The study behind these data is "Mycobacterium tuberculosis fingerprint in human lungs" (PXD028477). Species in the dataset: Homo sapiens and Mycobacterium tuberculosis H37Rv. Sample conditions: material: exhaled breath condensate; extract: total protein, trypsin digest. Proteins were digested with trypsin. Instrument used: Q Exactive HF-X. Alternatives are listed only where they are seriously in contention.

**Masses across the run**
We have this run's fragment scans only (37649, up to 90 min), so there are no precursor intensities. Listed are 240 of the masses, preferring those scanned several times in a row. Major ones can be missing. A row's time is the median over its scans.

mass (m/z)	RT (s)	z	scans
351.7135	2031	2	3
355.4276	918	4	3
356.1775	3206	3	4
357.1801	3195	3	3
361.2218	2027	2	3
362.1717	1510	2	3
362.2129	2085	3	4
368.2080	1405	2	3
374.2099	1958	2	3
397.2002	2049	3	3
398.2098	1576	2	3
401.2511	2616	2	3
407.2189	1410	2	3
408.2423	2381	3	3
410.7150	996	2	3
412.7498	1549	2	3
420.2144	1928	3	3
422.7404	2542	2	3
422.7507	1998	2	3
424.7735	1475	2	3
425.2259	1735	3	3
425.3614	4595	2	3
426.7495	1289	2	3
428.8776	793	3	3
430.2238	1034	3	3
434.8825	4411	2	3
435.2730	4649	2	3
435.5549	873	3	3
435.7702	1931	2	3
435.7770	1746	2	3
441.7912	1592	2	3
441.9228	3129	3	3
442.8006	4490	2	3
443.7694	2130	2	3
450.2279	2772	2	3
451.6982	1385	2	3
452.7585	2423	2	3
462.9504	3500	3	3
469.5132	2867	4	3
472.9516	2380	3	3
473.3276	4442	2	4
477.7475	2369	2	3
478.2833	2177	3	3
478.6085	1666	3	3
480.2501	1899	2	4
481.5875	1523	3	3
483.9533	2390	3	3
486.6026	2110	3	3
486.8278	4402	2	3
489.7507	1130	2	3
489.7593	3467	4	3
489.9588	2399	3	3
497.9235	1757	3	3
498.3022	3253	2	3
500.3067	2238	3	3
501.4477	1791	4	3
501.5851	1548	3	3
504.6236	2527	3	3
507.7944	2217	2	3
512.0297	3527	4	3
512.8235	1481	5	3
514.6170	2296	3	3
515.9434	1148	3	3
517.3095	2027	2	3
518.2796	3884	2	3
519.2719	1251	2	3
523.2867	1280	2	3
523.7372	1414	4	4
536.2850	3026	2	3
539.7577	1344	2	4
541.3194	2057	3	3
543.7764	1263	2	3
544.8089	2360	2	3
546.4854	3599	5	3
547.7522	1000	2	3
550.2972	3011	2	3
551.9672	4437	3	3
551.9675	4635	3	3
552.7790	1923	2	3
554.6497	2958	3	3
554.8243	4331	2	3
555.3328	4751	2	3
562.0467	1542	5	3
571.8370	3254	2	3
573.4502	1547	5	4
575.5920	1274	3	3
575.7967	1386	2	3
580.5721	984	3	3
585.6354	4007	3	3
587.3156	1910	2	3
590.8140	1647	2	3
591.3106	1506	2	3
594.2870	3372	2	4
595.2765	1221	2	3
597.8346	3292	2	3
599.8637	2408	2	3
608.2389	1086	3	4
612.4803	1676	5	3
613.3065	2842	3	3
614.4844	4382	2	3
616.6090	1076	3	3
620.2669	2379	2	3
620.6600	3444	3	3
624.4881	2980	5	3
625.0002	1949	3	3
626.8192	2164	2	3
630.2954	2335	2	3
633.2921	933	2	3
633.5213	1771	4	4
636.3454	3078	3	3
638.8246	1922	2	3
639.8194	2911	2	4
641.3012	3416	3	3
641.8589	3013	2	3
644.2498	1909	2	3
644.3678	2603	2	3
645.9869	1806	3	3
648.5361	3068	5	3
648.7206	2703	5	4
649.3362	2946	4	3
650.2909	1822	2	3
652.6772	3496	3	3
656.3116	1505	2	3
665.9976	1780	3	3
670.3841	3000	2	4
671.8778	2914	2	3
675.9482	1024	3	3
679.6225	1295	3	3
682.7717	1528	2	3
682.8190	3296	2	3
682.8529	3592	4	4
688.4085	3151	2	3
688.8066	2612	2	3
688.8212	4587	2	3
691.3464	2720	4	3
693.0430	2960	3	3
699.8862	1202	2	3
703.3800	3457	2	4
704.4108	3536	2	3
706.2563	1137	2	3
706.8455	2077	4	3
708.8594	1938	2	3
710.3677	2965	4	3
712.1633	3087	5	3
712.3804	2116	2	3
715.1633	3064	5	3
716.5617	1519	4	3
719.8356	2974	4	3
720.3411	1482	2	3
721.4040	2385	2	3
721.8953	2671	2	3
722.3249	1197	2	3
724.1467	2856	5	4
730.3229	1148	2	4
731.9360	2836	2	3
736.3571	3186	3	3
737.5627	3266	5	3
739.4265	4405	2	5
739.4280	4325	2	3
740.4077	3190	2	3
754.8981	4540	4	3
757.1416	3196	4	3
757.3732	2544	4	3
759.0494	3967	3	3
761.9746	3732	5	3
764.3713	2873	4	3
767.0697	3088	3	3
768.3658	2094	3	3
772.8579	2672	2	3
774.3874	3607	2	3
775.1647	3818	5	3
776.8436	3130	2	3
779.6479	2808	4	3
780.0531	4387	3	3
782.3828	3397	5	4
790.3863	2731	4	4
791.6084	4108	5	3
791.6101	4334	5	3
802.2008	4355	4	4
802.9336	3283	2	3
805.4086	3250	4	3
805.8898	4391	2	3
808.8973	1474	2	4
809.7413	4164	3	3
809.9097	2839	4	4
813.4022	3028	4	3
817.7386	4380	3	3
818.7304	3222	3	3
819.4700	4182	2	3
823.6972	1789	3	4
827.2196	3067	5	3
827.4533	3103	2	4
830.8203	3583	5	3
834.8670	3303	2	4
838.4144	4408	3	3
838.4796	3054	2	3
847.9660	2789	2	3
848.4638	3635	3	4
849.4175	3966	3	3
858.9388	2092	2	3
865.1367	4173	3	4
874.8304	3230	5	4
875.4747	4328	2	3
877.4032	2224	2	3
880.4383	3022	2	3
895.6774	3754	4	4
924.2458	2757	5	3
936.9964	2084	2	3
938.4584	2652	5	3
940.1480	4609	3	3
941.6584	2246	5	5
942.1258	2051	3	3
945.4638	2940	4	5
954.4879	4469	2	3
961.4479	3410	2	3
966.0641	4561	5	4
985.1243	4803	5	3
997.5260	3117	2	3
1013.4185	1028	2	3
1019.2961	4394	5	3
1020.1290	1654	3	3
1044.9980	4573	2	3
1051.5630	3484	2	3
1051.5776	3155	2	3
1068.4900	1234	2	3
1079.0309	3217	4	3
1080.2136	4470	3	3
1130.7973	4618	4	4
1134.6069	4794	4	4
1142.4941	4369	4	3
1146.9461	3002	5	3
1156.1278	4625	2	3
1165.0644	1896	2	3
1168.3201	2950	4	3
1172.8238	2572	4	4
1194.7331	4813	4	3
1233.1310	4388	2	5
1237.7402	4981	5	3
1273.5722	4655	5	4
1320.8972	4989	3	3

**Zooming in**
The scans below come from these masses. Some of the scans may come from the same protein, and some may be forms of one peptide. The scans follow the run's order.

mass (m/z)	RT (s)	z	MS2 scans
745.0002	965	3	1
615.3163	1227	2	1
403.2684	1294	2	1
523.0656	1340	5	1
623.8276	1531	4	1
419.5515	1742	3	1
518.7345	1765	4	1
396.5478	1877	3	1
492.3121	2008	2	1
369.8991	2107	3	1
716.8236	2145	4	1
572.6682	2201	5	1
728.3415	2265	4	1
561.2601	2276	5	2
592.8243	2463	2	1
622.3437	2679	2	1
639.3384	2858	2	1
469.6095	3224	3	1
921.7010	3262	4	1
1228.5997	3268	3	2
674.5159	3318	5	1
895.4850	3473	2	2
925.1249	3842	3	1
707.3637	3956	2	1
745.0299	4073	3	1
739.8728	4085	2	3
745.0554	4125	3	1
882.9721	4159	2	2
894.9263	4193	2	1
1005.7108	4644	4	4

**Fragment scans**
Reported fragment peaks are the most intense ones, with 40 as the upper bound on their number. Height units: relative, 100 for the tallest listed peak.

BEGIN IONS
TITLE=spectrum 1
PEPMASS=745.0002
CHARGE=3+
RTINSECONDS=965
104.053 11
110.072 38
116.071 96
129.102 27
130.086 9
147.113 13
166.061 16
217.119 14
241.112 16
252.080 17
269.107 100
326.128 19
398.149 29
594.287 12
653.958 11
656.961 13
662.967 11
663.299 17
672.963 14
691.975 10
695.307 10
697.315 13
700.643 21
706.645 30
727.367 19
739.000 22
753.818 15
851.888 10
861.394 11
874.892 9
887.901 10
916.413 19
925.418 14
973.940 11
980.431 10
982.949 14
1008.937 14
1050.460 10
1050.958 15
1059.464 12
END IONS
Matches: {"MHEGDEGPGHHHK[Carbamidomethyl]PGLGEGTP": "10%", "MHEGDEGPGH[Carbamidomethyl]HHKPGLGEGTP": "10%", "MHEGDEGPGHH[Carbamidomethyl]HKPGLGEGTP": "5%", "MHEGDEGPGHHH[Carbamidomethyl]KPGLGEGTP": "5%"}
The doubt is over which residue is modified.
From: Protein S100-A9 (S100A9, P06702), if the peptide is right
Peak assignments for the leading candidate: 104.05 = M immonium; 110.07 = H immonium; 116.07 = y1; 217.12 = y2; 241.11 = a2; 269.11 = b2; 398.15 = b3; 727.37 = y8; 739.00 = p-H2O^3+; 753.82 = b13^2+; 973.94 = y19-H2O^2+; 980.43 = b18^2+; 982.95 = y19^2+; 1008.94 = b19^2+; 1050.46 = b20-H2O^2+; 1050.96 = b20-NH3^2+; 1059.46 = b20^2+

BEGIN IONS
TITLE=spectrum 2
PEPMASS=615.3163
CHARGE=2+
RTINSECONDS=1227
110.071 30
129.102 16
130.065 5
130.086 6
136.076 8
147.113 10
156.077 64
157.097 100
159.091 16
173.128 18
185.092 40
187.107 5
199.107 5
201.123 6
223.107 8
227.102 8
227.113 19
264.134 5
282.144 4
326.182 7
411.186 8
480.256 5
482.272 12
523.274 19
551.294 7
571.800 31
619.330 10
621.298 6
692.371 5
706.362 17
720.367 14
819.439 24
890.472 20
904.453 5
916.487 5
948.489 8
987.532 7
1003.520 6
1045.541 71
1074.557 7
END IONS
Matches: {"SPPEISHGVVAH": "99%"}
From: Complement factor H (CFH, P08603)
Peak assignments: 110.07 = H immonium; 156.08 = y1; 157.10 = a2; 173.13 = internal IS-CO; 185.09 = b2; 199.11 = internal PE-CO; 201.12 = internal IS; 227.10 = internal PE; 227.11 = y2; 264.13 = b3-H2O; 282.14 = b3; 326.18 = y3; 411.19 = b4; 482.27 = y5; 523.27 = y10^2+; 571.80 = y11^2+; 619.33 = y6; 621.30 = internal PEISHG; 706.36 = y7; 819.44 = y8; 904.45 = b9; 948.49 = y9; 1003.52 = b10; 1045.54 = y10; 1074.56 = b11

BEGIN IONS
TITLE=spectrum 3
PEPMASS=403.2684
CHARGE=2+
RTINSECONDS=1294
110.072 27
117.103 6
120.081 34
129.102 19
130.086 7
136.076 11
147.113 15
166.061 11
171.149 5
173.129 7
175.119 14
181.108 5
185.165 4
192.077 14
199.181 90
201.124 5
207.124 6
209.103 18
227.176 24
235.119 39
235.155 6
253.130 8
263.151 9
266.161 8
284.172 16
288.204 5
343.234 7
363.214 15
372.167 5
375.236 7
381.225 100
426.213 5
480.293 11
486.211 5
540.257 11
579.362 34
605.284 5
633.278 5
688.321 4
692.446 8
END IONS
Matches: {"LIVVPHK": "99%"}
From: Heparin cofactor 2 (SERPIND1, P05546)
Peak assignments: 110.07 = H immonium; 129.10 = y1-H2O; 130.09 = y1-NH3; 147.11 = y1; 199.18 = a2; 207.12 = internal PH-CO; 227.18 = b2; 235.12 = internal PH; 266.16 = y2-H2O; 284.17 = y2; 363.21 = y3-H2O; 381.23 = y3; 480.29 = y4; 579.36 = y5; 692.45 = y6

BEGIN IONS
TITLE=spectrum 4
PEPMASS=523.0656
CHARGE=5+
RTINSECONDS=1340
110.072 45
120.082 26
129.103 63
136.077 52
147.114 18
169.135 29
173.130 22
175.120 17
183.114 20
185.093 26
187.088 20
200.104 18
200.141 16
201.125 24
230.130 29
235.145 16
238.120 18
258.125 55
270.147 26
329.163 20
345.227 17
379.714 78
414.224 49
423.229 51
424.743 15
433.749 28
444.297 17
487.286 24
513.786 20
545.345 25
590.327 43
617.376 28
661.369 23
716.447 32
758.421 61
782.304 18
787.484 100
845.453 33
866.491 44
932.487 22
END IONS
Matches: {"KPVDEYKDC[Cysteinyl]HLAQVPSHTVVAR": "30%"}
From: Serotransferrin (TF, P02787), if the peptide is right
Peak assignments: 110.07 = H immonium; 136.08 = Y immonium; 175.12 = y1; 345.23 = y3; 423.23 = b4-NH3; 424.74 = y8-H2O^2+; 433.75 = y8^2+; 444.30 = y4; 545.35 = y5; 866.49 = y8

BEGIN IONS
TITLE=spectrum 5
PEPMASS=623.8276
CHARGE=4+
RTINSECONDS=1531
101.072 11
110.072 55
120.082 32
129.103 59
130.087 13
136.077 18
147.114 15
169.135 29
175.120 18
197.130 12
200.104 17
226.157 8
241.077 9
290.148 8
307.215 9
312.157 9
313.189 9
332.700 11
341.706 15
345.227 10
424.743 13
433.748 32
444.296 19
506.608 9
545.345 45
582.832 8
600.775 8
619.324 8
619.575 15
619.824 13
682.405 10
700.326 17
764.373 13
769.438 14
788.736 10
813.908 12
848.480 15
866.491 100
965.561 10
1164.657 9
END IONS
Matches: {"KPVDEYKDCHLAQVPSHTVVAR": "99%"}
From: Serotransferrin (TF, P02787)
Peak assignments: 101.07 = Q immonium; 110.07 = H immonium; 136.08 = Y immonium; 169.14 = internal PV-CO; 175.12 = y1; 197.13 = internal PV; 200.10 = internal AQ; 226.16 = b2; 241.08 = internal CH; 307.22 = b3-H2O; 312.16 = internal PVD; 313.19 = internal LAQ; 332.70 = y6-H2O^2+; 341.71 = y6^2+; 345.23 = y3; 424.74 = y8-H2O^2+; 433.75 = y8^2+; 444.30 = y4; 506.61 = y14^3+; 545.35 = y5; 582.83 = y11^2+; 619.32 = p-H2O^4+; 619.58 = p-NH3^4+; 619.82 = p-NH3^4+ isotope; 682.41 = y6; 764.37 = b13^2+; 769.44 = y7; 788.74 = y21^3+; 813.91 = b14^2+; 848.48 = y8-H2O; 866.49 = y8; 965.56 = y9; 1164.66 = y11

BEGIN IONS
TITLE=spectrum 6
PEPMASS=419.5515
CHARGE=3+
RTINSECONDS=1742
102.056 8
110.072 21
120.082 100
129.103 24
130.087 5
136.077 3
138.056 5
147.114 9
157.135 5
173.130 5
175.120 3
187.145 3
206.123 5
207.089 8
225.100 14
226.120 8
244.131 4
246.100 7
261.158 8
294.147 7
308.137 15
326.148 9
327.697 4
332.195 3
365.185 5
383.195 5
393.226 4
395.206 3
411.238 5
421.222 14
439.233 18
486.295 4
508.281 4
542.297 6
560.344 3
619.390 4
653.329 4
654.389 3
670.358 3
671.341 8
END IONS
Matches: {"HSTIFEN[Ammonia-loss]LANK": "70%"}
From: Serotransferrin (TF, P02787), if the peptide is right
Peak assignments: 102.06 = E immonium; 110.07 = H immonium; 120.08 = F immonium; 129.10 = y1-H2O; 130.09 = y1-NH3; 147.11 = y1; 207.09 = b2-H2O; 225.10 = b2; 244.13 = y2-NH3; 261.16 = y2; 308.14 = b3-H2O; 326.15 = b3; 332.20 = y3; 411.24 = a4; 421.22 = b4-H2O; 439.23 = b4; 542.30 = y5; 653.33 = y6-H2O; 671.34 = y6

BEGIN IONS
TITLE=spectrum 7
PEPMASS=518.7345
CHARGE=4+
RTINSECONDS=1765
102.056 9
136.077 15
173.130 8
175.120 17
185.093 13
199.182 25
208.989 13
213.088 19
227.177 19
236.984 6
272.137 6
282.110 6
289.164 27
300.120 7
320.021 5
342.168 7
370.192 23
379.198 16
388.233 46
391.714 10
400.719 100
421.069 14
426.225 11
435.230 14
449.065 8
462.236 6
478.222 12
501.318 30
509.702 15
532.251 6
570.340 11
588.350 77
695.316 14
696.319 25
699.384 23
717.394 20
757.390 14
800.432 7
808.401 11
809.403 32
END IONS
Matches: unknown

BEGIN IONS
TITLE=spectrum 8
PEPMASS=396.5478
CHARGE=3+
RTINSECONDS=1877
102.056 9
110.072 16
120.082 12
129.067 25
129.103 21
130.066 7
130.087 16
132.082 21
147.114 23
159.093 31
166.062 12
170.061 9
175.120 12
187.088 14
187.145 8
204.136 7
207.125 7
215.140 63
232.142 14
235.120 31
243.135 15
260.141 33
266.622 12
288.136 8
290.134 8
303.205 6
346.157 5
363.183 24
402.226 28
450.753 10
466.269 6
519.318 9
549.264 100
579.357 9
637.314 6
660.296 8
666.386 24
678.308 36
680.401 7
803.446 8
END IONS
Matches: {"TWPHFTATVK": "99%"}
From: N-acetylmuramoyl-L-alanine amidase (PGLYRP2, Q96PD5)
Peak assignments: 110.07 = H immonium; 120.08 = F immonium; 129.10 = y1-H2O; 130.09 = y1-NH3; 147.11 = y1; 159.09 = W immonium; 260.14 = a2; 288.14 = b2; 402.23 = y7^2+; 450.75 = y8^2+; 519.32 = y5; 666.39 = y6; 803.45 = y7

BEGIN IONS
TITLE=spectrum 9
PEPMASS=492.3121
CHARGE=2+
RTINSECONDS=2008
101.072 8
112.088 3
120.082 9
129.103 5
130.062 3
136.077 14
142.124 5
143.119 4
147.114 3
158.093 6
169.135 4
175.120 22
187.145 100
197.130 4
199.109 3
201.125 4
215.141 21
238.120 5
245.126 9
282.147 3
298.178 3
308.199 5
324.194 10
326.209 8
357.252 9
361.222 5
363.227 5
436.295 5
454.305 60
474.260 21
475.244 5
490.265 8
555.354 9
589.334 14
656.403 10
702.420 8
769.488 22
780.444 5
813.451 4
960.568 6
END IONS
Matches: no confident match

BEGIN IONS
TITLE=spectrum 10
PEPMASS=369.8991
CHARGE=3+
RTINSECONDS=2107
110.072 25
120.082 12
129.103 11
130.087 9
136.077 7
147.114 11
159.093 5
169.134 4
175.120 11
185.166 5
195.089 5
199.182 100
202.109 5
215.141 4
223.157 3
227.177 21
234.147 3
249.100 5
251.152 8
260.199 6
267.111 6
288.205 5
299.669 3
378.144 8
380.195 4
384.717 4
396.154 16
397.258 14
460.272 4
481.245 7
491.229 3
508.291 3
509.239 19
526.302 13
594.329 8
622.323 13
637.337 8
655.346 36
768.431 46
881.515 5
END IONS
Matches: {"LIILEEHLK": "99%"}
From: Complement factor H (CFH, P08603)
Peak assignments: 110.07 = H immonium; 129.10 = y1-H2O; 130.09 = y1-NH3; 147.11 = y1; 199.18 = a2; 223.16 = internal HL-CO; 227.18 = b2; 249.10 = internal EH-H2O; 251.15 = internal HL; 260.20 = y2; 267.11 = internal EH; 378.14 = internal EEH-H2O; 380.20 = internal EHL; 384.72 = y6^2+; 396.15 = internal EEH; 397.26 = y3; 508.29 = y4-H2O; 509.24 = internal LEEH; 526.30 = y4; 637.34 = y5-H2O; 655.35 = y5; 768.43 = y6; 881.52 = y7

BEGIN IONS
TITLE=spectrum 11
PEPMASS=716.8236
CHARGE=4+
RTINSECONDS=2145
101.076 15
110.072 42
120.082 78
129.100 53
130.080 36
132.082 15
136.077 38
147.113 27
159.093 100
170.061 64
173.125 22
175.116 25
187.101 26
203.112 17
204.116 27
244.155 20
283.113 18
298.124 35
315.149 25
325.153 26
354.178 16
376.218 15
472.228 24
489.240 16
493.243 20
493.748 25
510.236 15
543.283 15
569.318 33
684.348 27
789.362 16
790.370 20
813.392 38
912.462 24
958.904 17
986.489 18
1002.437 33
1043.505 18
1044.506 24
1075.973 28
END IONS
Matches: {"WQEGNVFSC[Cysteinyl]SVMHEALHNHYTQK": "30%"}
From: Immunoglobulin heavy constant gamma 4 (IGHG4, P01861), if the peptide is right
Peak assignments: 110.07 = H immonium; 120.08 = F immonium; 136.08 = Y immonium; 147.11 = y1; 159.09 = W immonium; 298.12 = b2-NH3; 315.15 = b2; 376.22 = y3; 790.37 = y6; 958.90 = y15^2+; 1002.44 = y16^2+; 1075.97 = y17^2+

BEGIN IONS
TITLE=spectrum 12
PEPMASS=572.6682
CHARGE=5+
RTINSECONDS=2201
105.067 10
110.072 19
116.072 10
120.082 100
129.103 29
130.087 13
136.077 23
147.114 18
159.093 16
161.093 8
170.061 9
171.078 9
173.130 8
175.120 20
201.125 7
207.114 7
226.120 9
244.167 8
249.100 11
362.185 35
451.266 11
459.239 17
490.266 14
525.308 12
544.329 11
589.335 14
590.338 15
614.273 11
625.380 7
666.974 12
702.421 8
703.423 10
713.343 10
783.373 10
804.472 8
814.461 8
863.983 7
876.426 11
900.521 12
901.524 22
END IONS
Matches: {"WQEGNVFSC[Carbamidomethyl]SVMHEALH[Carbamidomethyl]NHYTQK": "10%", "WQEGNVFSC[Carbamidomethyl]SVMHEALHNH[Carbamidomethyl]YTQK": "10%", "WQEGNVFSC[Carbamidomethyl]SVMH[Carbamidomethyl]EALHNHYTQK": "10%"}
The doubt is over which residue is modified.
From: Immunoglobulin heavy constant gamma 4 (IGHG4, P01861), if the peptide is right
Peak assignments for the leading candidate: 110.07 = H immonium; 120.08 = F immonium; 129.10 = y1-H2O; 130.09 = y1-NH3; 136.08 = Y immonium; 147.11 = y1; 159.09 = W immonium; 226.12 = y5^3+; 666.97 = y16^3+; 783.37 = y12^2+; 876.43 = y14^2+

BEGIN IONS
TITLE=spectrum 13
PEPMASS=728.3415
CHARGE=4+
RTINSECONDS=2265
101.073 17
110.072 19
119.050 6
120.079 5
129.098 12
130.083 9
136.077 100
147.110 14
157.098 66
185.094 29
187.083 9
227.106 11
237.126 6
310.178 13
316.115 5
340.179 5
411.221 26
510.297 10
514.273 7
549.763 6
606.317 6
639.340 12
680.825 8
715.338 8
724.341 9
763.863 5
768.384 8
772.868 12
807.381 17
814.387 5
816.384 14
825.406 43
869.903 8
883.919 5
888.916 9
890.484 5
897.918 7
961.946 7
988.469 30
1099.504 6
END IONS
Matches: {"SPPEISHGVVAHMSDSYQYGEEVTYK": "99%"}
From: Complement factor H (CFH, P08603)
Peak assignments: 101.07 = Q immonium; 110.07 = H immonium; 136.08 = Y immonium; 157.10 = a2; 185.09 = b2; 227.11 = internal PE; 310.18 = y2; 316.12 = internal GEE; 510.30 = y4; 549.76 = y9-H2O^2+; 606.32 = b12^2+; 639.34 = y5; 763.86 = b15-H2O^2+; 768.38 = y6; 772.87 = b15^2+; 816.38 = b16^2+; 825.41 = y7; 888.92 = b17-H2O^2+; 897.92 = b17^2+; 961.95 = b18^2+; 988.47 = y8; 1099.50 = y9-NH3

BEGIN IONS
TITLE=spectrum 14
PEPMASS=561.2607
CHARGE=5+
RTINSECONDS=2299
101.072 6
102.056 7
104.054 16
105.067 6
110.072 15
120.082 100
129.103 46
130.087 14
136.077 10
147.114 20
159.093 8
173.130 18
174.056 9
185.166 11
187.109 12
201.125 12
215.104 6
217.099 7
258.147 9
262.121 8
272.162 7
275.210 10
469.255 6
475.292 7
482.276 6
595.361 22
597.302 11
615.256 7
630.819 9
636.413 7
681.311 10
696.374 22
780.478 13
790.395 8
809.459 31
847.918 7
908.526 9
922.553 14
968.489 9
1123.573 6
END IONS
Matches: {"WQEGNVFSC[Carbamidomethyl]SVMHEALHNHYTQK": "60%"}
From: Immunoglobulin heavy constant gamma 4 (IGHG4, P01861), if the peptide is right
Peak assignments: 101.07 = Q immonium; 102.06 = E immonium; 104.05 = M immonium; 110.07 = H immonium; 120.08 = F immonium; 129.10 = y1-H2O; 130.09 = y1-NH3; 136.08 = Y immonium; 147.11 = y1; 159.09 = W immonium; 258.15 = y2-NH3; 615.26 = b5; 790.40 = y6; 847.92 = y14^2+

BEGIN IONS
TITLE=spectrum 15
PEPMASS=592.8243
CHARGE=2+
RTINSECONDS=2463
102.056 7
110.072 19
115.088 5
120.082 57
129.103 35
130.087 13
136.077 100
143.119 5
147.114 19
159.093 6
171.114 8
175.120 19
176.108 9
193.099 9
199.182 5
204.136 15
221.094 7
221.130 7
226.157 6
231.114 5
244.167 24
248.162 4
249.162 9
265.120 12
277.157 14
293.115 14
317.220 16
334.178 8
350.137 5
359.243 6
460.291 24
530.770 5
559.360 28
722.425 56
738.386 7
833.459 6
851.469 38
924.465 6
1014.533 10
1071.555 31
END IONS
Matches: {"LGYEYVTAIR": "99%"}
From: Serotransferrin (TF, P02787)
Peak assignments: 102.06 = E immonium; 136.08 = Y immonium; 143.12 = a2; 171.11 = b2; 175.12 = y1; 193.10 = internal GY-CO; 221.09 = internal GY; 265.12 = internal YE-CO; 293.12 = internal YE; 334.18 = b3; 350.14 = internal GYE; 359.24 = y3; 460.29 = y4; 559.36 = y5; 722.43 = y6; 833.46 = y7-H2O; 851.47 = y7; 1014.53 = y8; 1071.56 = y9

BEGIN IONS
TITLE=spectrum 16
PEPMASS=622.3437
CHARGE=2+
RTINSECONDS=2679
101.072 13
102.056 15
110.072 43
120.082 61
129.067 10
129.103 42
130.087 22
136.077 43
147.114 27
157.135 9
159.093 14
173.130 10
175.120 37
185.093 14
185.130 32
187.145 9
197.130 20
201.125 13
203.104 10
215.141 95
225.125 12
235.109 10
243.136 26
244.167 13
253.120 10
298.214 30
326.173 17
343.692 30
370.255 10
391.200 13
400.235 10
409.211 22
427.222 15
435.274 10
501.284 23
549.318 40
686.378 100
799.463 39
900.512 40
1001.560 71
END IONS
Matches: {"EITTIHNLFR": "99%"}
From: Heparin cofactor 2 (SERPIND1, P05546)
Peak assignments: 102.06 = a1; 110.07 = H immonium; 120.08 = F immonium; 175.12 = y1; 185.09 = internal TT-H2O; 203.10 = internal TT; 215.14 = a2; 225.13 = b2-H2O; 243.14 = b2; 326.17 = b3-H2O; 343.69 = y5^2+; 400.24 = y6^2+; 427.22 = b4-H2O; 435.27 = y3; 501.28 = y8^2+; 549.32 = y4; 686.38 = y5; 799.46 = y6; 900.51 = y7; 1001.56 = y8

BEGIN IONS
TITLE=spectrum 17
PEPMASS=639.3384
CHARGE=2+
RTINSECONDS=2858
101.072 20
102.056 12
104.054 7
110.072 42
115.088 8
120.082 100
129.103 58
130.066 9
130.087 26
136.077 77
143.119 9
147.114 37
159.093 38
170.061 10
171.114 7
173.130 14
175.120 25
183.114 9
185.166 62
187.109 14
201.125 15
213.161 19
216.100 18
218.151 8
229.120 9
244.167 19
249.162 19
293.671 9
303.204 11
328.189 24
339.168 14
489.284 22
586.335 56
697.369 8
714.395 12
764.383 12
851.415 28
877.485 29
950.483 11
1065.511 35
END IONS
Matches: {"VIDVSGSMWGVK": "99%"}
From: Inter-alpha-trypsin inhibitor heavy chain H2 (ITIH2, P19823)
Peak assignments: 104.05 = M immonium; 129.10 = y1-H2O; 130.09 = y1-NH3; 147.11 = y1; 159.09 = W immonium; 185.17 = a2; 213.16 = b2; 303.20 = y3; 328.19 = b3; 489.28 = y4; 764.38 = y7; 851.42 = y8; 950.48 = y9; 1065.51 = y10

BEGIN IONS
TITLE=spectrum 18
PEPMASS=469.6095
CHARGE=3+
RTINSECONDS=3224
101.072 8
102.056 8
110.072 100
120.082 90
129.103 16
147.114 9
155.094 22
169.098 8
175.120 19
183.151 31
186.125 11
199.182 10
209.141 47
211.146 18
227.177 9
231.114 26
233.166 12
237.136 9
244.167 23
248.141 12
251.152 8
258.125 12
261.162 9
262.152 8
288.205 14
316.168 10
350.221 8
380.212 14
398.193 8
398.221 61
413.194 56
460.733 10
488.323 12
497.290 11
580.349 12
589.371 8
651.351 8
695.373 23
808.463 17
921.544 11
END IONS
Matches: {"QFPILLDFK[Carbamidomethyl]TK": "70%"}
From: Heparin cofactor 2 (SERPIND1, P05546), if the peptide is right
Peak assignments: 101.07 = a1; 120.08 = F immonium; 129.10 = y1-H2O; 147.11 = y1; 248.14 = a2; 258.13 = b2-H2O; 580.35 = y4; 695.37 = y5; 808.46 = y6; 921.54 = y7

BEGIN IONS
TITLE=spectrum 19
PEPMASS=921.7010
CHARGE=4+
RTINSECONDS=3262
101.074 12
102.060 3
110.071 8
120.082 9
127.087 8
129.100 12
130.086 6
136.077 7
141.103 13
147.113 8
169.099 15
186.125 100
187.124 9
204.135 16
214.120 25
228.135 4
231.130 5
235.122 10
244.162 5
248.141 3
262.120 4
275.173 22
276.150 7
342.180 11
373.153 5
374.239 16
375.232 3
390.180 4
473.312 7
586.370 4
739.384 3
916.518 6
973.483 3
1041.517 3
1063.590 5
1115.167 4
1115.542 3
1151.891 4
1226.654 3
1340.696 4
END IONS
Matches: {"NVQFNYPHTSVTDVTQNNFHNYFGGSEIVVAGK": "90%"}
From: Inter-alpha-trypsin inhibitor heavy chain H2 (ITIH2, P19823)
Peak assignments: 110.07 = H immonium; 120.08 = F immonium; 130.09 = y1-NH3; 136.08 = Y immonium; 147.11 = y1; 186.13 = a2; 204.14 = y2; 214.12 = b2; 228.14 = internal VQ; 235.12 = internal PH; 262.12 = internal FN; 275.17 = y3; 342.18 = b3; 374.24 = y4; 390.18 = internal QFN; 473.31 = y5; 739.38 = y14^2+; 916.52 = y10; 973.48 = y27^3+; 1041.52 = y19^2+; 1063.59 = y11; 1226.65 = y12; 1340.70 = y13

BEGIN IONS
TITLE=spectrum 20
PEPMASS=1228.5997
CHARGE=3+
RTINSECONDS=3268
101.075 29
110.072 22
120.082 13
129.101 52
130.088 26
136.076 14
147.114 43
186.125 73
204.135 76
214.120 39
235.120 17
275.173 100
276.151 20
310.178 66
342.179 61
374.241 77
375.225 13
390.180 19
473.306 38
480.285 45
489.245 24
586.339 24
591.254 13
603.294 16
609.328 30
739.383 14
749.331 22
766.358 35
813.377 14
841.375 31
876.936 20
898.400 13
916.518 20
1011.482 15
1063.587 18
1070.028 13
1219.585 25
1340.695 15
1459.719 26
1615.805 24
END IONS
Same neutral mass as scan 19, in a different charge state and at about the same time. Recurring here: that scan's y1, y2, y3, y4, y10, y11, y13 and y14^2+.
Matches: {"NVQFNYPHTSVTDVTQNNFHNYFGGSEIVVAGK": "90%"}
From: Inter-alpha-trypsin inhibitor heavy chain H2 (ITIH2, P19823)
Peak assignments: 110.07 = H immonium; 120.08 = F immonium; 130.09 = y1-NH3; 136.08 = Y immonium; 147.11 = y1; 186.13 = a2; 204.14 = y2; 214.12 = b2; 235.12 = internal PH; 275.17 = y3; 342.18 = b3; 374.24 = y4; 390.18 = internal QFN; 489.25 = b4; 603.29 = b5; 739.38 = y14^2+; 749.33 = b6-NH3; 766.36 = b6; 916.52 = y10; 1063.59 = y11; 1340.70 = y13; 1459.72 = y27^2+

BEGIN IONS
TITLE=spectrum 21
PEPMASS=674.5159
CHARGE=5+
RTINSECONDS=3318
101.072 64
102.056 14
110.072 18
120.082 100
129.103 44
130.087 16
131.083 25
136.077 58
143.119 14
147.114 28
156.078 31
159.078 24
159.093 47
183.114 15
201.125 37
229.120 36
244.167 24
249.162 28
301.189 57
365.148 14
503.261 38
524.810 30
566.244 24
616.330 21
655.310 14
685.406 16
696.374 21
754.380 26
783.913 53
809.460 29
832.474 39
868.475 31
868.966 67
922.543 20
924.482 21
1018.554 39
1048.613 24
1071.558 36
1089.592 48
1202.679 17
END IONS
Matches: unidentified

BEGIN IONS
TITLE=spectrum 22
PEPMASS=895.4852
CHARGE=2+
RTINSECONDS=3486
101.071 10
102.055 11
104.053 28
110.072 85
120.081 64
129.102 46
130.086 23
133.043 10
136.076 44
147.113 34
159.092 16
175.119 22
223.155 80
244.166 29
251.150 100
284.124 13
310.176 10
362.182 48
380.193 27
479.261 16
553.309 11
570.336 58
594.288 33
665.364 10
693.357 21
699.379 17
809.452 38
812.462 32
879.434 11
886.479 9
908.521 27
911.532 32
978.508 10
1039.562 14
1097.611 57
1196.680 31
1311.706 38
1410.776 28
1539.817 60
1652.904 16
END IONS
Matches: {"HLEVDVWVIEPQGLR": "99%"}
From: Inter-alpha-trypsin inhibitor heavy chain H2 (ITIH2, P19823)
Peak assignments: 101.07 = Q immonium; 102.06 = E immonium; 110.07 = H immonium; 159.09 = W immonium; 175.12 = y1; 223.16 = a2; 251.15 = b2; 362.18 = b3-H2O; 380.19 = b3; 479.26 = b4; 553.31 = y5-NH3; 570.34 = y5; 594.29 = b5; 665.36 = a6; 693.36 = b6; 699.38 = y6; 812.46 = y7; 879.43 = b7; 886.48 = p-H2O^2+; 911.53 = y8; 978.51 = b8; 1097.61 = y9; 1196.68 = y10; 1311.71 = y11; 1410.78 = y12; 1539.82 = y13; 1652.90 = y14

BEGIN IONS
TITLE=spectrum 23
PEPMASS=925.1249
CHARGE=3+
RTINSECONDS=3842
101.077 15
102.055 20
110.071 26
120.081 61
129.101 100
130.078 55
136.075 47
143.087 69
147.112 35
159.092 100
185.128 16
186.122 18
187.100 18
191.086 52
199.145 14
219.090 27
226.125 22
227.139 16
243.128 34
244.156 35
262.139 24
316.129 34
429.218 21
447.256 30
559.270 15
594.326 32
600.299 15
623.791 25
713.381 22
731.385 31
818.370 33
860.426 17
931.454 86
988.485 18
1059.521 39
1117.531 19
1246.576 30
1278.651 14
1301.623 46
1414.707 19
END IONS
Matches: {"SMGGKEDLIWELLNQAQEHFGKDK": "99%"}
From: Serotransferrin (TF, P02787)
Peak assignments: 102.06 = E immonium; 110.07 = H immonium; 120.08 = F immonium; 129.10 = y1-H2O; 147.11 = y1; 159.09 = W immonium; 186.12 = internal GK; 191.09 = a2; 262.14 = y2; 316.13 = internal WE; 447.26 = y4; 559.27 = b10^2+; 594.33 = y5; 623.79 = b11^2+; 731.39 = y6; 818.37 = b8; 860.43 = y7; 931.45 = b9; 988.49 = y8; 1059.52 = y9; 1117.53 = b10; 1246.58 = b11; 1301.62 = y11; 1414.71 = y12

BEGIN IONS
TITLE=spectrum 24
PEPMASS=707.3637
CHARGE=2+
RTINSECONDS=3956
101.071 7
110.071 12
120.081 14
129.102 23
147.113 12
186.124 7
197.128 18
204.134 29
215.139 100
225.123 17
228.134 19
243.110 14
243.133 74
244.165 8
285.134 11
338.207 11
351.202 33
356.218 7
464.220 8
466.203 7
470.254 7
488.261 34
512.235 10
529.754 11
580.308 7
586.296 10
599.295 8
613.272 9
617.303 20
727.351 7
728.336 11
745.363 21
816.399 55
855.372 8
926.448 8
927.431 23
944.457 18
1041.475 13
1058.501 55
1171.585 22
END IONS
Matches: {"ELLNQAQEHFGK": "99%"}
From: Serotransferrin (TF, P02787)
Peak assignments: 101.07 = Q immonium; 110.07 = H immonium; 120.08 = F immonium; 129.10 = y1-H2O; 147.11 = y1; 186.12 = y2-H2O; 204.13 = y2; 215.14 = a2; 225.12 = b2-H2O; 228.13 = internal LN; 243.11 = internal NQ; 243.13 = b2; 285.13 = internal HF; 338.21 = b3-H2O; 351.20 = y3; 356.22 = b3; 464.22 = y8-NH3^2+; 466.20 = internal AQEH; 470.25 = y4-H2O; 488.26 = y4; 529.75 = y9^2+; 580.31 = b5-H2O; 586.30 = y10^2+; 599.30 = y5-H2O; 617.30 = y5; 727.35 = y6-H2O; 728.34 = y6-NH3; 745.36 = y6; 816.40 = y7; 926.45 = b8; 927.43 = y8-NH3; 944.46 = y8; 1041.48 = y9-NH3; 1058.50 = y9; 1171.59 = y10

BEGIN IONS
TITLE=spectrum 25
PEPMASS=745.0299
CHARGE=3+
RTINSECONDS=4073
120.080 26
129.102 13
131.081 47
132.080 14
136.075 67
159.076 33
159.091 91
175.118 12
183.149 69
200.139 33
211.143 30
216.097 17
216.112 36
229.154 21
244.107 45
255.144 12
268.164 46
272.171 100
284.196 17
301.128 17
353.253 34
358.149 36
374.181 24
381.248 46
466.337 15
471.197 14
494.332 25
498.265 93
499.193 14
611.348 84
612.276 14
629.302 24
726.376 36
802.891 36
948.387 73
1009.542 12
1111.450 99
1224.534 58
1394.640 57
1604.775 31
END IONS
Matches: {"SAGWNIPIGLLYC[Cysteinyl]DLPEPR": "90%"}
From: Serotransferrin (TF, P02787)
Peak assignments: 131.08 = a2; 136.08 = Y immonium; 159.08 = b2; 159.09 = W immonium; 175.12 = y1; 183.15 = internal IP-CO; 211.14 = internal IP; 216.10 = b3; 216.11 = internal GW-CO; 244.11 = internal GW; 255.14 = y2-NH3; 268.16 = internal PIG; 272.17 = y2; 284.20 = internal IGL; 301.13 = internal WN; 358.15 = internal GWN; 381.25 = internal IPIG; 494.33 = internal PIGLL; 498.27 = y4; 499.19 = b5-NH3; 611.35 = y5; 612.28 = b6-NH3; 629.30 = b6; 726.38 = y6; 802.89 = y13^2+; 948.39 = y7; 1009.54 = b10; 1111.45 = y8; 1224.53 = y9; 1394.64 = y11; 1604.78 = y13

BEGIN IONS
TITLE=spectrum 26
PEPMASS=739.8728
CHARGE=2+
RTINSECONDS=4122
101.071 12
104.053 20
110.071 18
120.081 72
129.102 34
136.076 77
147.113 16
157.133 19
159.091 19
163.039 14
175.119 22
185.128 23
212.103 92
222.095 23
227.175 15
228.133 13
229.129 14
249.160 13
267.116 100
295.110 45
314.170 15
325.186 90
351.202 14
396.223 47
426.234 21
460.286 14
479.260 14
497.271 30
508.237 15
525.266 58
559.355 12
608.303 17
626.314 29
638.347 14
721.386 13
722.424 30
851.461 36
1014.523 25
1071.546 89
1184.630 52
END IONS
Compared with scan 15, this peptide measures about 294.10 Da heavier. Shared peaks include that scan's y1, y4, y5, y6, y7, y8 and y9.
Matches: {"MYLGYEYVTAIR": "99%"}
From: Serotransferrin (TF, P02787)
Peak assignments: 104.05 = M immonium; 136.08 = Y immonium; 157.13 = internal AI-CO; 175.12 = y1; 185.13 = internal AI; 267.12 = a2; 295.11 = b2; 426.23 = y7^2+; 460.29 = y4; 559.36 = y5; 722.42 = y6; 851.46 = y7; 1014.52 = y8; 1071.55 = y9; 1184.63 = y10

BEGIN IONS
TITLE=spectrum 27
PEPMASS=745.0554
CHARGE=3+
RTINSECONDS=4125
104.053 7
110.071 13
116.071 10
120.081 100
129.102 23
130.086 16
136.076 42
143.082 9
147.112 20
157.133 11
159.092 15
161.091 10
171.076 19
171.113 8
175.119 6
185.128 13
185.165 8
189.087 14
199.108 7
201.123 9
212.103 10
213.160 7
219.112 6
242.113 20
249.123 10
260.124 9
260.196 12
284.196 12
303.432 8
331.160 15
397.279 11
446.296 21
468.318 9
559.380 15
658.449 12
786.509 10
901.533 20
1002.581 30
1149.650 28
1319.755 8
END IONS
Matches: {"STAAMSTYTGIFTDQVLSVLK": "99%"}
From: Apolipoprotein C-II (APOC2, P02655)
Peak assignments: 104.05 = M immonium; 120.08 = F immonium; 129.10 = y1-H2O; 130.09 = y1-NH3; 136.08 = Y immonium; 143.08 = internal AA; 147.11 = y1; 161.09 = a2; 171.08 = b2-H2O; 171.11 = internal GI; 185.17 = internal VL-CO; 189.09 = b2; 201.12 = internal LS; 213.16 = internal VL; 242.11 = b3-H2O; 249.12 = internal FT; 260.12 = b3; 260.20 = y2; 331.16 = b4; 446.30 = y4; 559.38 = y5; 658.45 = y6; 786.51 = y7; 901.53 = y8; 1002.58 = y9; 1149.65 = y10; 1319.76 = y12

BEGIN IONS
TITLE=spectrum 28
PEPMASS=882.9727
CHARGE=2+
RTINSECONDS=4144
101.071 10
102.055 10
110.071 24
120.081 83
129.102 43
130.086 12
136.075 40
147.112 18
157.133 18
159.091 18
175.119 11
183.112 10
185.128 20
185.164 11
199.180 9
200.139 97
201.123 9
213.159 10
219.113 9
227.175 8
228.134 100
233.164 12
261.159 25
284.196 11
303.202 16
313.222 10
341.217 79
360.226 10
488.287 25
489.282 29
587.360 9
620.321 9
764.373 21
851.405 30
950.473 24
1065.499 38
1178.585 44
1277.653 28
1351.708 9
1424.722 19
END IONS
Compared with scan 17, the neutral mass is about 487.27 Da heavier. Shared peaks include that scan's y1, y3, y4, y7, y8, y9 and y10.
Matches: {"NILFVIDVSGSMWGVK": "99%"}
From: Inter-alpha-trypsin inhibitor heavy chain H2 (ITIH2, P19823)
Peak assignments: 120.08 = F immonium; 129.10 = y1-H2O; 130.09 = y1-NH3; 147.11 = y1; 159.09 = W immonium; 185.16 = internal VI-CO; 199.18 = internal IL-CO; 200.14 = a2; 213.16 = internal VI; 227.18 = internal IL; 228.13 = b2; 233.16 = internal LF-CO; 261.16 = internal LF; 303.20 = y3; 313.22 = a3; 341.22 = b3; 360.23 = internal LFV; 488.29 = b4; 489.28 = y4; 587.36 = b5; 620.32 = y5; 764.37 = y7; 851.41 = y8; 950.47 = y9; 1065.50 = y10; 1178.59 = y11; 1277.65 = y12; 1424.72 = y13

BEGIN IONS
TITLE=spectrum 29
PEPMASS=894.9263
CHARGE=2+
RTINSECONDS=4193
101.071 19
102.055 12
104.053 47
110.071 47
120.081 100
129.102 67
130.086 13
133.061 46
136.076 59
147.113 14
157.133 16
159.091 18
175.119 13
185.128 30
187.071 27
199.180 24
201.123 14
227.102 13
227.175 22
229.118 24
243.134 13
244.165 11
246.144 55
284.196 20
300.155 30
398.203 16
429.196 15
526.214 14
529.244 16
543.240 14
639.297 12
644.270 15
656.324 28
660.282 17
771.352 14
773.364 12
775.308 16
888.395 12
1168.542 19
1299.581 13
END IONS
Matches: {"DALENIDPATQMMILN": "99%"}
From: Heparin cofactor 2 (SERPIND1, P05546)
Peak assignments: 101.07 = Q immonium; 102.06 = E immonium; 104.05 = M immonium; 133.06 = y1; 187.07 = b2; 229.12 = y2-NH3; 246.14 = y2; 300.16 = b3; 398.20 = internal PATQ; 429.20 = b4; 526.21 = b5-NH3; 529.24 = internal PATQM; 543.24 = b5; 639.30 = b6-NH3; 656.32 = b6; 660.28 = internal PATQMM; 771.35 = b7; 1168.54 = b11; 1299.58 = b12

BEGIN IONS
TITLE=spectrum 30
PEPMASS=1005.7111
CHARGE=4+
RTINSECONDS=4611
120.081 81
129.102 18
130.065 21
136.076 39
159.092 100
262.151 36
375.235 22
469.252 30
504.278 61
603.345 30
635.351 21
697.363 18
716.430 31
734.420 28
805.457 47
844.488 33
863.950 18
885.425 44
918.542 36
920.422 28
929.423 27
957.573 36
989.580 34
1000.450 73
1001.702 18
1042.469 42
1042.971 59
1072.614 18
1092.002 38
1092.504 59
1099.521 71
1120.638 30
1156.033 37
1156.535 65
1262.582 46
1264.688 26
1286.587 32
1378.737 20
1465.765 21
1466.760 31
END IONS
Matches: no peptide assigned
A peptide near this m/z would explain some peaks: VVHAVEVALATFNAESNGSYLQLVEISR/3 at m/z 1006.19, with 262.15 = y2; 375.24 = y3; 504.28 = y4; 603.35 = y5; 635.35 = b6; 716.43 = y6; 734.42 = b7; 805.46 = b8; 844.49 = y7; 918.54 = b9; 957.57 = y8; 989.58 = b10; 1120.64 = y9; 1264.69 = y11; 1378.74 = y12; 1465.77 = y13

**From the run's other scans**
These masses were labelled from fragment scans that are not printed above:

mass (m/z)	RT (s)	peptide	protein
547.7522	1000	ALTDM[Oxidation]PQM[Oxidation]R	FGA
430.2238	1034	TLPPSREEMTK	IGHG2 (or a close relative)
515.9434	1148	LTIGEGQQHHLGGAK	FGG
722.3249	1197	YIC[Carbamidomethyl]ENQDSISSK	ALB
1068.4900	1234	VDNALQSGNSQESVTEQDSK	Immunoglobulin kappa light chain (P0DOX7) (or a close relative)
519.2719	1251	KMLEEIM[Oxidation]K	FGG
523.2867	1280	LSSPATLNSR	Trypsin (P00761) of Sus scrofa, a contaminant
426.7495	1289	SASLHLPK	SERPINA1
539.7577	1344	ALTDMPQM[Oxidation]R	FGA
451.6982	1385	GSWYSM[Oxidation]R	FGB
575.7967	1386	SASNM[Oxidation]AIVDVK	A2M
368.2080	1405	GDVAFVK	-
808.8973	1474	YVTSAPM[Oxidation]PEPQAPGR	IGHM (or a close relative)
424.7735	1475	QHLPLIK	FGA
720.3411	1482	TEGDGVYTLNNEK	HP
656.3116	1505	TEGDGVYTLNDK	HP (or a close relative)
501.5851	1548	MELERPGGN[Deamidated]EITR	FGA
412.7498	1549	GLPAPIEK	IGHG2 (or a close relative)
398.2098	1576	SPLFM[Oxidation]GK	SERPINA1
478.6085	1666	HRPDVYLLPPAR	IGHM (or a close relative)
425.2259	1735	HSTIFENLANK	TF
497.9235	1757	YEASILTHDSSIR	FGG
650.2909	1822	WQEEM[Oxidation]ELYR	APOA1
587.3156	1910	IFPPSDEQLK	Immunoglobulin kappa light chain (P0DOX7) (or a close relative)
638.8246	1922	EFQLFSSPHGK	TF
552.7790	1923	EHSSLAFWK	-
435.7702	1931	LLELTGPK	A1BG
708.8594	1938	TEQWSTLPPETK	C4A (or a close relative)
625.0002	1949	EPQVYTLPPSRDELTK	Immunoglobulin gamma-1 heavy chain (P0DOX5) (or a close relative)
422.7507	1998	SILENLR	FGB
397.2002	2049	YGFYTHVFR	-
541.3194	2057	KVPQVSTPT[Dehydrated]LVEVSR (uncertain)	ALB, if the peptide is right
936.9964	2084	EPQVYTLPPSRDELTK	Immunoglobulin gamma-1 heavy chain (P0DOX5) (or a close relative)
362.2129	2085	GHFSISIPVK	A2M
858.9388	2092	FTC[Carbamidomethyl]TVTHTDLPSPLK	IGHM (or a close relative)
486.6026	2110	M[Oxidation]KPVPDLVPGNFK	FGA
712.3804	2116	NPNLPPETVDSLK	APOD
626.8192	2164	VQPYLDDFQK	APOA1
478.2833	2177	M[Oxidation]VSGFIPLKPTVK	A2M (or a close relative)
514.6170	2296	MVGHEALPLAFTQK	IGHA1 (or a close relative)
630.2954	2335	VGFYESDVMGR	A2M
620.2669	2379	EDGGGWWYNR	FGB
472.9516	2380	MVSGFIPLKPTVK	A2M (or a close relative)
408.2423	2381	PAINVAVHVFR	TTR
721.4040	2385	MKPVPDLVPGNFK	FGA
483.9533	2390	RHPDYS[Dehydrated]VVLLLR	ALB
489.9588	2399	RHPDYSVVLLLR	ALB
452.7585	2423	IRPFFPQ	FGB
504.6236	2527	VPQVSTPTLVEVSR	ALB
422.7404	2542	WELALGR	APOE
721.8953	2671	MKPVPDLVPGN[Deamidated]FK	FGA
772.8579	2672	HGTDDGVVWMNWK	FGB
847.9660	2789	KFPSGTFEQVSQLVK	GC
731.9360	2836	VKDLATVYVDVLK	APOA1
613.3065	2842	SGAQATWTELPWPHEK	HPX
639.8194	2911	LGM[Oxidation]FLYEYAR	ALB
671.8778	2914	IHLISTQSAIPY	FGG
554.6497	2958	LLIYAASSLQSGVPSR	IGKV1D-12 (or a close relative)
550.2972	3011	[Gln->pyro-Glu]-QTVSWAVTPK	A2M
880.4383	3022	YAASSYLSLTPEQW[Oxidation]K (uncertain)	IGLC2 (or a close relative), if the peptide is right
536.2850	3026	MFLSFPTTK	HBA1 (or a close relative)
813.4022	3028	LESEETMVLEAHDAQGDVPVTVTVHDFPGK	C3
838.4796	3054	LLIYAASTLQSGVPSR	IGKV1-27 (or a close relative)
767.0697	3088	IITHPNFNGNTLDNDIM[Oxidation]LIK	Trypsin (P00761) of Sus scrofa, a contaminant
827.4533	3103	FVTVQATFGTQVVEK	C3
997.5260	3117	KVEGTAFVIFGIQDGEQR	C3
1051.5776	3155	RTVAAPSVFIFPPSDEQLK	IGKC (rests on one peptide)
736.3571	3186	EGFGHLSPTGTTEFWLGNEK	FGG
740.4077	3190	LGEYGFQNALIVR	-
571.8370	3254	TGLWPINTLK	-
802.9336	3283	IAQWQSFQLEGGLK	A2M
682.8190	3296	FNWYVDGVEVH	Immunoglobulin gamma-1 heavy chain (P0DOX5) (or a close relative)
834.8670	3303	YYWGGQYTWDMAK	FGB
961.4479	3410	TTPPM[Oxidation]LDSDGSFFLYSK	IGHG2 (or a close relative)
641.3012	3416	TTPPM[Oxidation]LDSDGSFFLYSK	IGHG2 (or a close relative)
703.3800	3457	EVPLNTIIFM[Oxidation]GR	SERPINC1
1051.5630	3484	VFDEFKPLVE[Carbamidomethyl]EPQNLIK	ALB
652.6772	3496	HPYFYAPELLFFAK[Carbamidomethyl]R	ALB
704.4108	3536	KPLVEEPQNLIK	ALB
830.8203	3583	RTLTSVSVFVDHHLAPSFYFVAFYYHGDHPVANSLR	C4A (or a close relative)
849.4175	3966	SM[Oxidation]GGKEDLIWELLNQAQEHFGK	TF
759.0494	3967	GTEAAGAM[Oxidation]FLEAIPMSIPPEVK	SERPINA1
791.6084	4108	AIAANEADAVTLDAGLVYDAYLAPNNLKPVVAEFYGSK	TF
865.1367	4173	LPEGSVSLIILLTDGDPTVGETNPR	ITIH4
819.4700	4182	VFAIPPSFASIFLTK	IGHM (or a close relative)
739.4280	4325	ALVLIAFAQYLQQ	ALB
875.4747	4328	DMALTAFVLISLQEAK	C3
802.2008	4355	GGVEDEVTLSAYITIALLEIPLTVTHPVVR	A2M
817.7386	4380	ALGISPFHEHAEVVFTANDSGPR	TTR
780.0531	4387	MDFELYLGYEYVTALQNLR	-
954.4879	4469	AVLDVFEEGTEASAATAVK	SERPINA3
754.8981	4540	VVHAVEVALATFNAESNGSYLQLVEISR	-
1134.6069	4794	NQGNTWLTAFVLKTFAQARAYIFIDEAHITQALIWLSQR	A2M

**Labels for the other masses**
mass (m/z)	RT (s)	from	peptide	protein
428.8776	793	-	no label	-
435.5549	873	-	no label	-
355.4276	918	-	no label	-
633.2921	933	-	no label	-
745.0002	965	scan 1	MHEGDEGPGHHHK[Carbamidomethyl]PGLGEGTP (only a guess)	S100A9, if the peptide is right
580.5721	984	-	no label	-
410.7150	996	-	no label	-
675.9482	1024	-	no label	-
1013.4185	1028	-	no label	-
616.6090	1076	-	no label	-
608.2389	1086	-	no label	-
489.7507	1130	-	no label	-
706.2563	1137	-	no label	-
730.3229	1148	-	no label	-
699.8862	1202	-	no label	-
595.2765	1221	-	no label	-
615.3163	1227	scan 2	SPPEISHGVVAH	CFH
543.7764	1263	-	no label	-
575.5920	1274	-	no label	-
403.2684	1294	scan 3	LIVVPHK	SERPIND1
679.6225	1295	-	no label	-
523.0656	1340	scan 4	KPVDEYKDC[Cysteinyl]HLAQVPSHTVVAR (only a guess)	TF, if the peptide is right
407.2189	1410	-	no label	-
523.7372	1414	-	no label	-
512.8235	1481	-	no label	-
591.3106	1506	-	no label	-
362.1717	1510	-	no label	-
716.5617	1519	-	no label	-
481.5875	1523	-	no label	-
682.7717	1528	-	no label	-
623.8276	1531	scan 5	KPVDEYKDCHLAQVPSHTVVAR	TF
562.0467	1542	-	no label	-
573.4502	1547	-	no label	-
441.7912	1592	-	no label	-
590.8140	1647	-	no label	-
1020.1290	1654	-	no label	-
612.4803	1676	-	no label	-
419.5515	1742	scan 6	HSTIFEN[Ammonia-loss]LANK (uncertain)	TF, if the peptide is right
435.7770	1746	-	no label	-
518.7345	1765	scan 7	no label	-
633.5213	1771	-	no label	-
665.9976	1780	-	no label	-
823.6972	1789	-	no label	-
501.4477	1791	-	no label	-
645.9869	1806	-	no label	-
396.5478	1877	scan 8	TWPHFTATVK	PGLYRP2
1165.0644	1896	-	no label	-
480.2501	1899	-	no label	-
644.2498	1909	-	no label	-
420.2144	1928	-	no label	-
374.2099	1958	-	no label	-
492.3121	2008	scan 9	no label	-
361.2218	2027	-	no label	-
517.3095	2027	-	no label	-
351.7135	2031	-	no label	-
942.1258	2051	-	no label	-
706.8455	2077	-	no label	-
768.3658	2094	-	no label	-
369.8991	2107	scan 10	LIILEEHLK	CFH
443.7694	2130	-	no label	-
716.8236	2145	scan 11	WQEGNVFSC[Cysteinyl]SVMHEALHNHYTQK (only a guess)	IGHG4, if the peptide is right
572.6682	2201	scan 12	WQEGNVFSC[Carbamidomethyl]SVMHEALH[Carbamidomethyl]NHYTQK (only a guess)	IGHG4, if the peptide is right
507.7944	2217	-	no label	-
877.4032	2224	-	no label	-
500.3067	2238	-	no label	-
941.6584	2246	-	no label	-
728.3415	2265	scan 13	SPPEISHGVVAHMSDSYQYGEEVTYK	CFH
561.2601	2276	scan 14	WQEGNVFSC[Carbamidomethyl]SVMHEALHNHYTQK (uncertain)	IGHG4, if the peptide is right
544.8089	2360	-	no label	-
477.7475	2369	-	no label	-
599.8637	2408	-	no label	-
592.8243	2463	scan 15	LGYEYVTAIR	TF
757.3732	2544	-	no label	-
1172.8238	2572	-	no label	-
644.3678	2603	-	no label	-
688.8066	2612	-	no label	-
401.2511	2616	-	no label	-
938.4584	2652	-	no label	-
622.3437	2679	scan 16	EITTIHNLFR	SERPIND1
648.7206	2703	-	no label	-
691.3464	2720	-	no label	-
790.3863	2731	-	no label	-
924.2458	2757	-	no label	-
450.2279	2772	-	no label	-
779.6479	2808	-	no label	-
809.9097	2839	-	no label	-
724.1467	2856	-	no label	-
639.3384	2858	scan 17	VIDVSGSMWGVK	ITIH2
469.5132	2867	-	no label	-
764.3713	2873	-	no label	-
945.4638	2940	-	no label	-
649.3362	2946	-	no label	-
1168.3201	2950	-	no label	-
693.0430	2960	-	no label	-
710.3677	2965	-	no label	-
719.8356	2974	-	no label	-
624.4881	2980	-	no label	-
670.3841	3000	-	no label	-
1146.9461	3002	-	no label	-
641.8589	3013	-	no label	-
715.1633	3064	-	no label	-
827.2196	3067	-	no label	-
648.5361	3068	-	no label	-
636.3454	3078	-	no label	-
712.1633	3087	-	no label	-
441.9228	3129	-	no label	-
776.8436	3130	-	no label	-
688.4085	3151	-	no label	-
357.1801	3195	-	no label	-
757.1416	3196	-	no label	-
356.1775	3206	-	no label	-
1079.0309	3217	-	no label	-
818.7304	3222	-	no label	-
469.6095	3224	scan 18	QFPILLDFK[Carbamidomethyl]TK (uncertain)	SERPIND1, if the peptide is right
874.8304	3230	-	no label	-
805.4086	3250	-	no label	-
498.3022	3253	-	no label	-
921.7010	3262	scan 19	NVQFNYPHTSVTDVTQNNFHNYFGGSEIVVAGK	ITIH2
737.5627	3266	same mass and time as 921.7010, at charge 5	NVQFNYPHTSVTDVTQNNFHNYFGGSEIVVAGK	ITIH2
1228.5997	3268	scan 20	NVQFNYPHTSVTDVTQNNFHNYFGGSEIVVAGK	ITIH2
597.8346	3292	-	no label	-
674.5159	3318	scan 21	no label	-
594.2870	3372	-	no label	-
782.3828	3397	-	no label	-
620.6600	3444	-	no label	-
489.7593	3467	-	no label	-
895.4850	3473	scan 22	HLEVDVWVIEPQGLR	ITIH2
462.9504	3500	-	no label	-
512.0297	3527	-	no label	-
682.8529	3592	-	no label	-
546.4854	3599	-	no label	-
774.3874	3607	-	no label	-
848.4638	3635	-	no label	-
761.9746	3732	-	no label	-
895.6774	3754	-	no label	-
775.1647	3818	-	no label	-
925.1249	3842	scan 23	SMGGKEDLIWELLNQAQEHFGKDK	TF
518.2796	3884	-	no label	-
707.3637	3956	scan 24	ELLNQAQEHFGK	TF
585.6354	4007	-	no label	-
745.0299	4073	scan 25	SAGWNIPIGLLYC[Cysteinyl]DLPEPR	TF
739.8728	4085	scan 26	MYLGYEYVTAIR	TF
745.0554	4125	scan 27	STAAMSTYTGIFTDQVLSVLK	APOC2
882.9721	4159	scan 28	NILFVIDVSGSMWGVK	ITIH2
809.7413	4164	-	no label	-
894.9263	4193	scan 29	DALENIDPATQMMILN	SERPIND1
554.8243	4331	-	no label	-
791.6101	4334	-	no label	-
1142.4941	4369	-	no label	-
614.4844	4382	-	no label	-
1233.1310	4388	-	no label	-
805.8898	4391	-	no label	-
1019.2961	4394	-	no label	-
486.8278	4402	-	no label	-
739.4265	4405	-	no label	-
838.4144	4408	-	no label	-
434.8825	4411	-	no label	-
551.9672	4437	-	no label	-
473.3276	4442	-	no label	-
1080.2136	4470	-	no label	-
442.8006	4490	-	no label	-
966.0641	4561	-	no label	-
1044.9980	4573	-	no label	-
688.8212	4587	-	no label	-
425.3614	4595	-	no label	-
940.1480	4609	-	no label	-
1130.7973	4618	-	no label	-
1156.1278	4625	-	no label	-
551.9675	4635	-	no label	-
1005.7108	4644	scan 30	no label	-
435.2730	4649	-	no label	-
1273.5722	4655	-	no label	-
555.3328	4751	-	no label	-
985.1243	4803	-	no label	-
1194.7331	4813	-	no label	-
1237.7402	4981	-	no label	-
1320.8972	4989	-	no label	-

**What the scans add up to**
- Scans 2, 10 and 13: 3 peptides of Complement factor H (CFH, P08603). These scans cover residues 758-766 and 933-958 of its 1231 residues.
- Scans 3, 16 and 29: 3 peptides of Heparin cofactor 2 (SERPIND1, P05546). These scans cover residues 194-203, 276-291 and 356-362 of its 499 residues. Scan 18 may belong here too.
- Scans 5, 15, 23, 24, 25 and 26: 6 peptides of Serotransferrin (TF, P02787). These scans cover residues 144-162, 252-297 and 332-343 of its 698 residues. Scans 4 and 6 may belong here too.
- Scans 17, 19, 20, 22 and 28: 4 peptides of Inter-alpha-trypsin inhibitor heavy chain H2 (ITIH2, P19823). These scans cover residues 208-222, 310-325 and 500-532 of its 946 residues.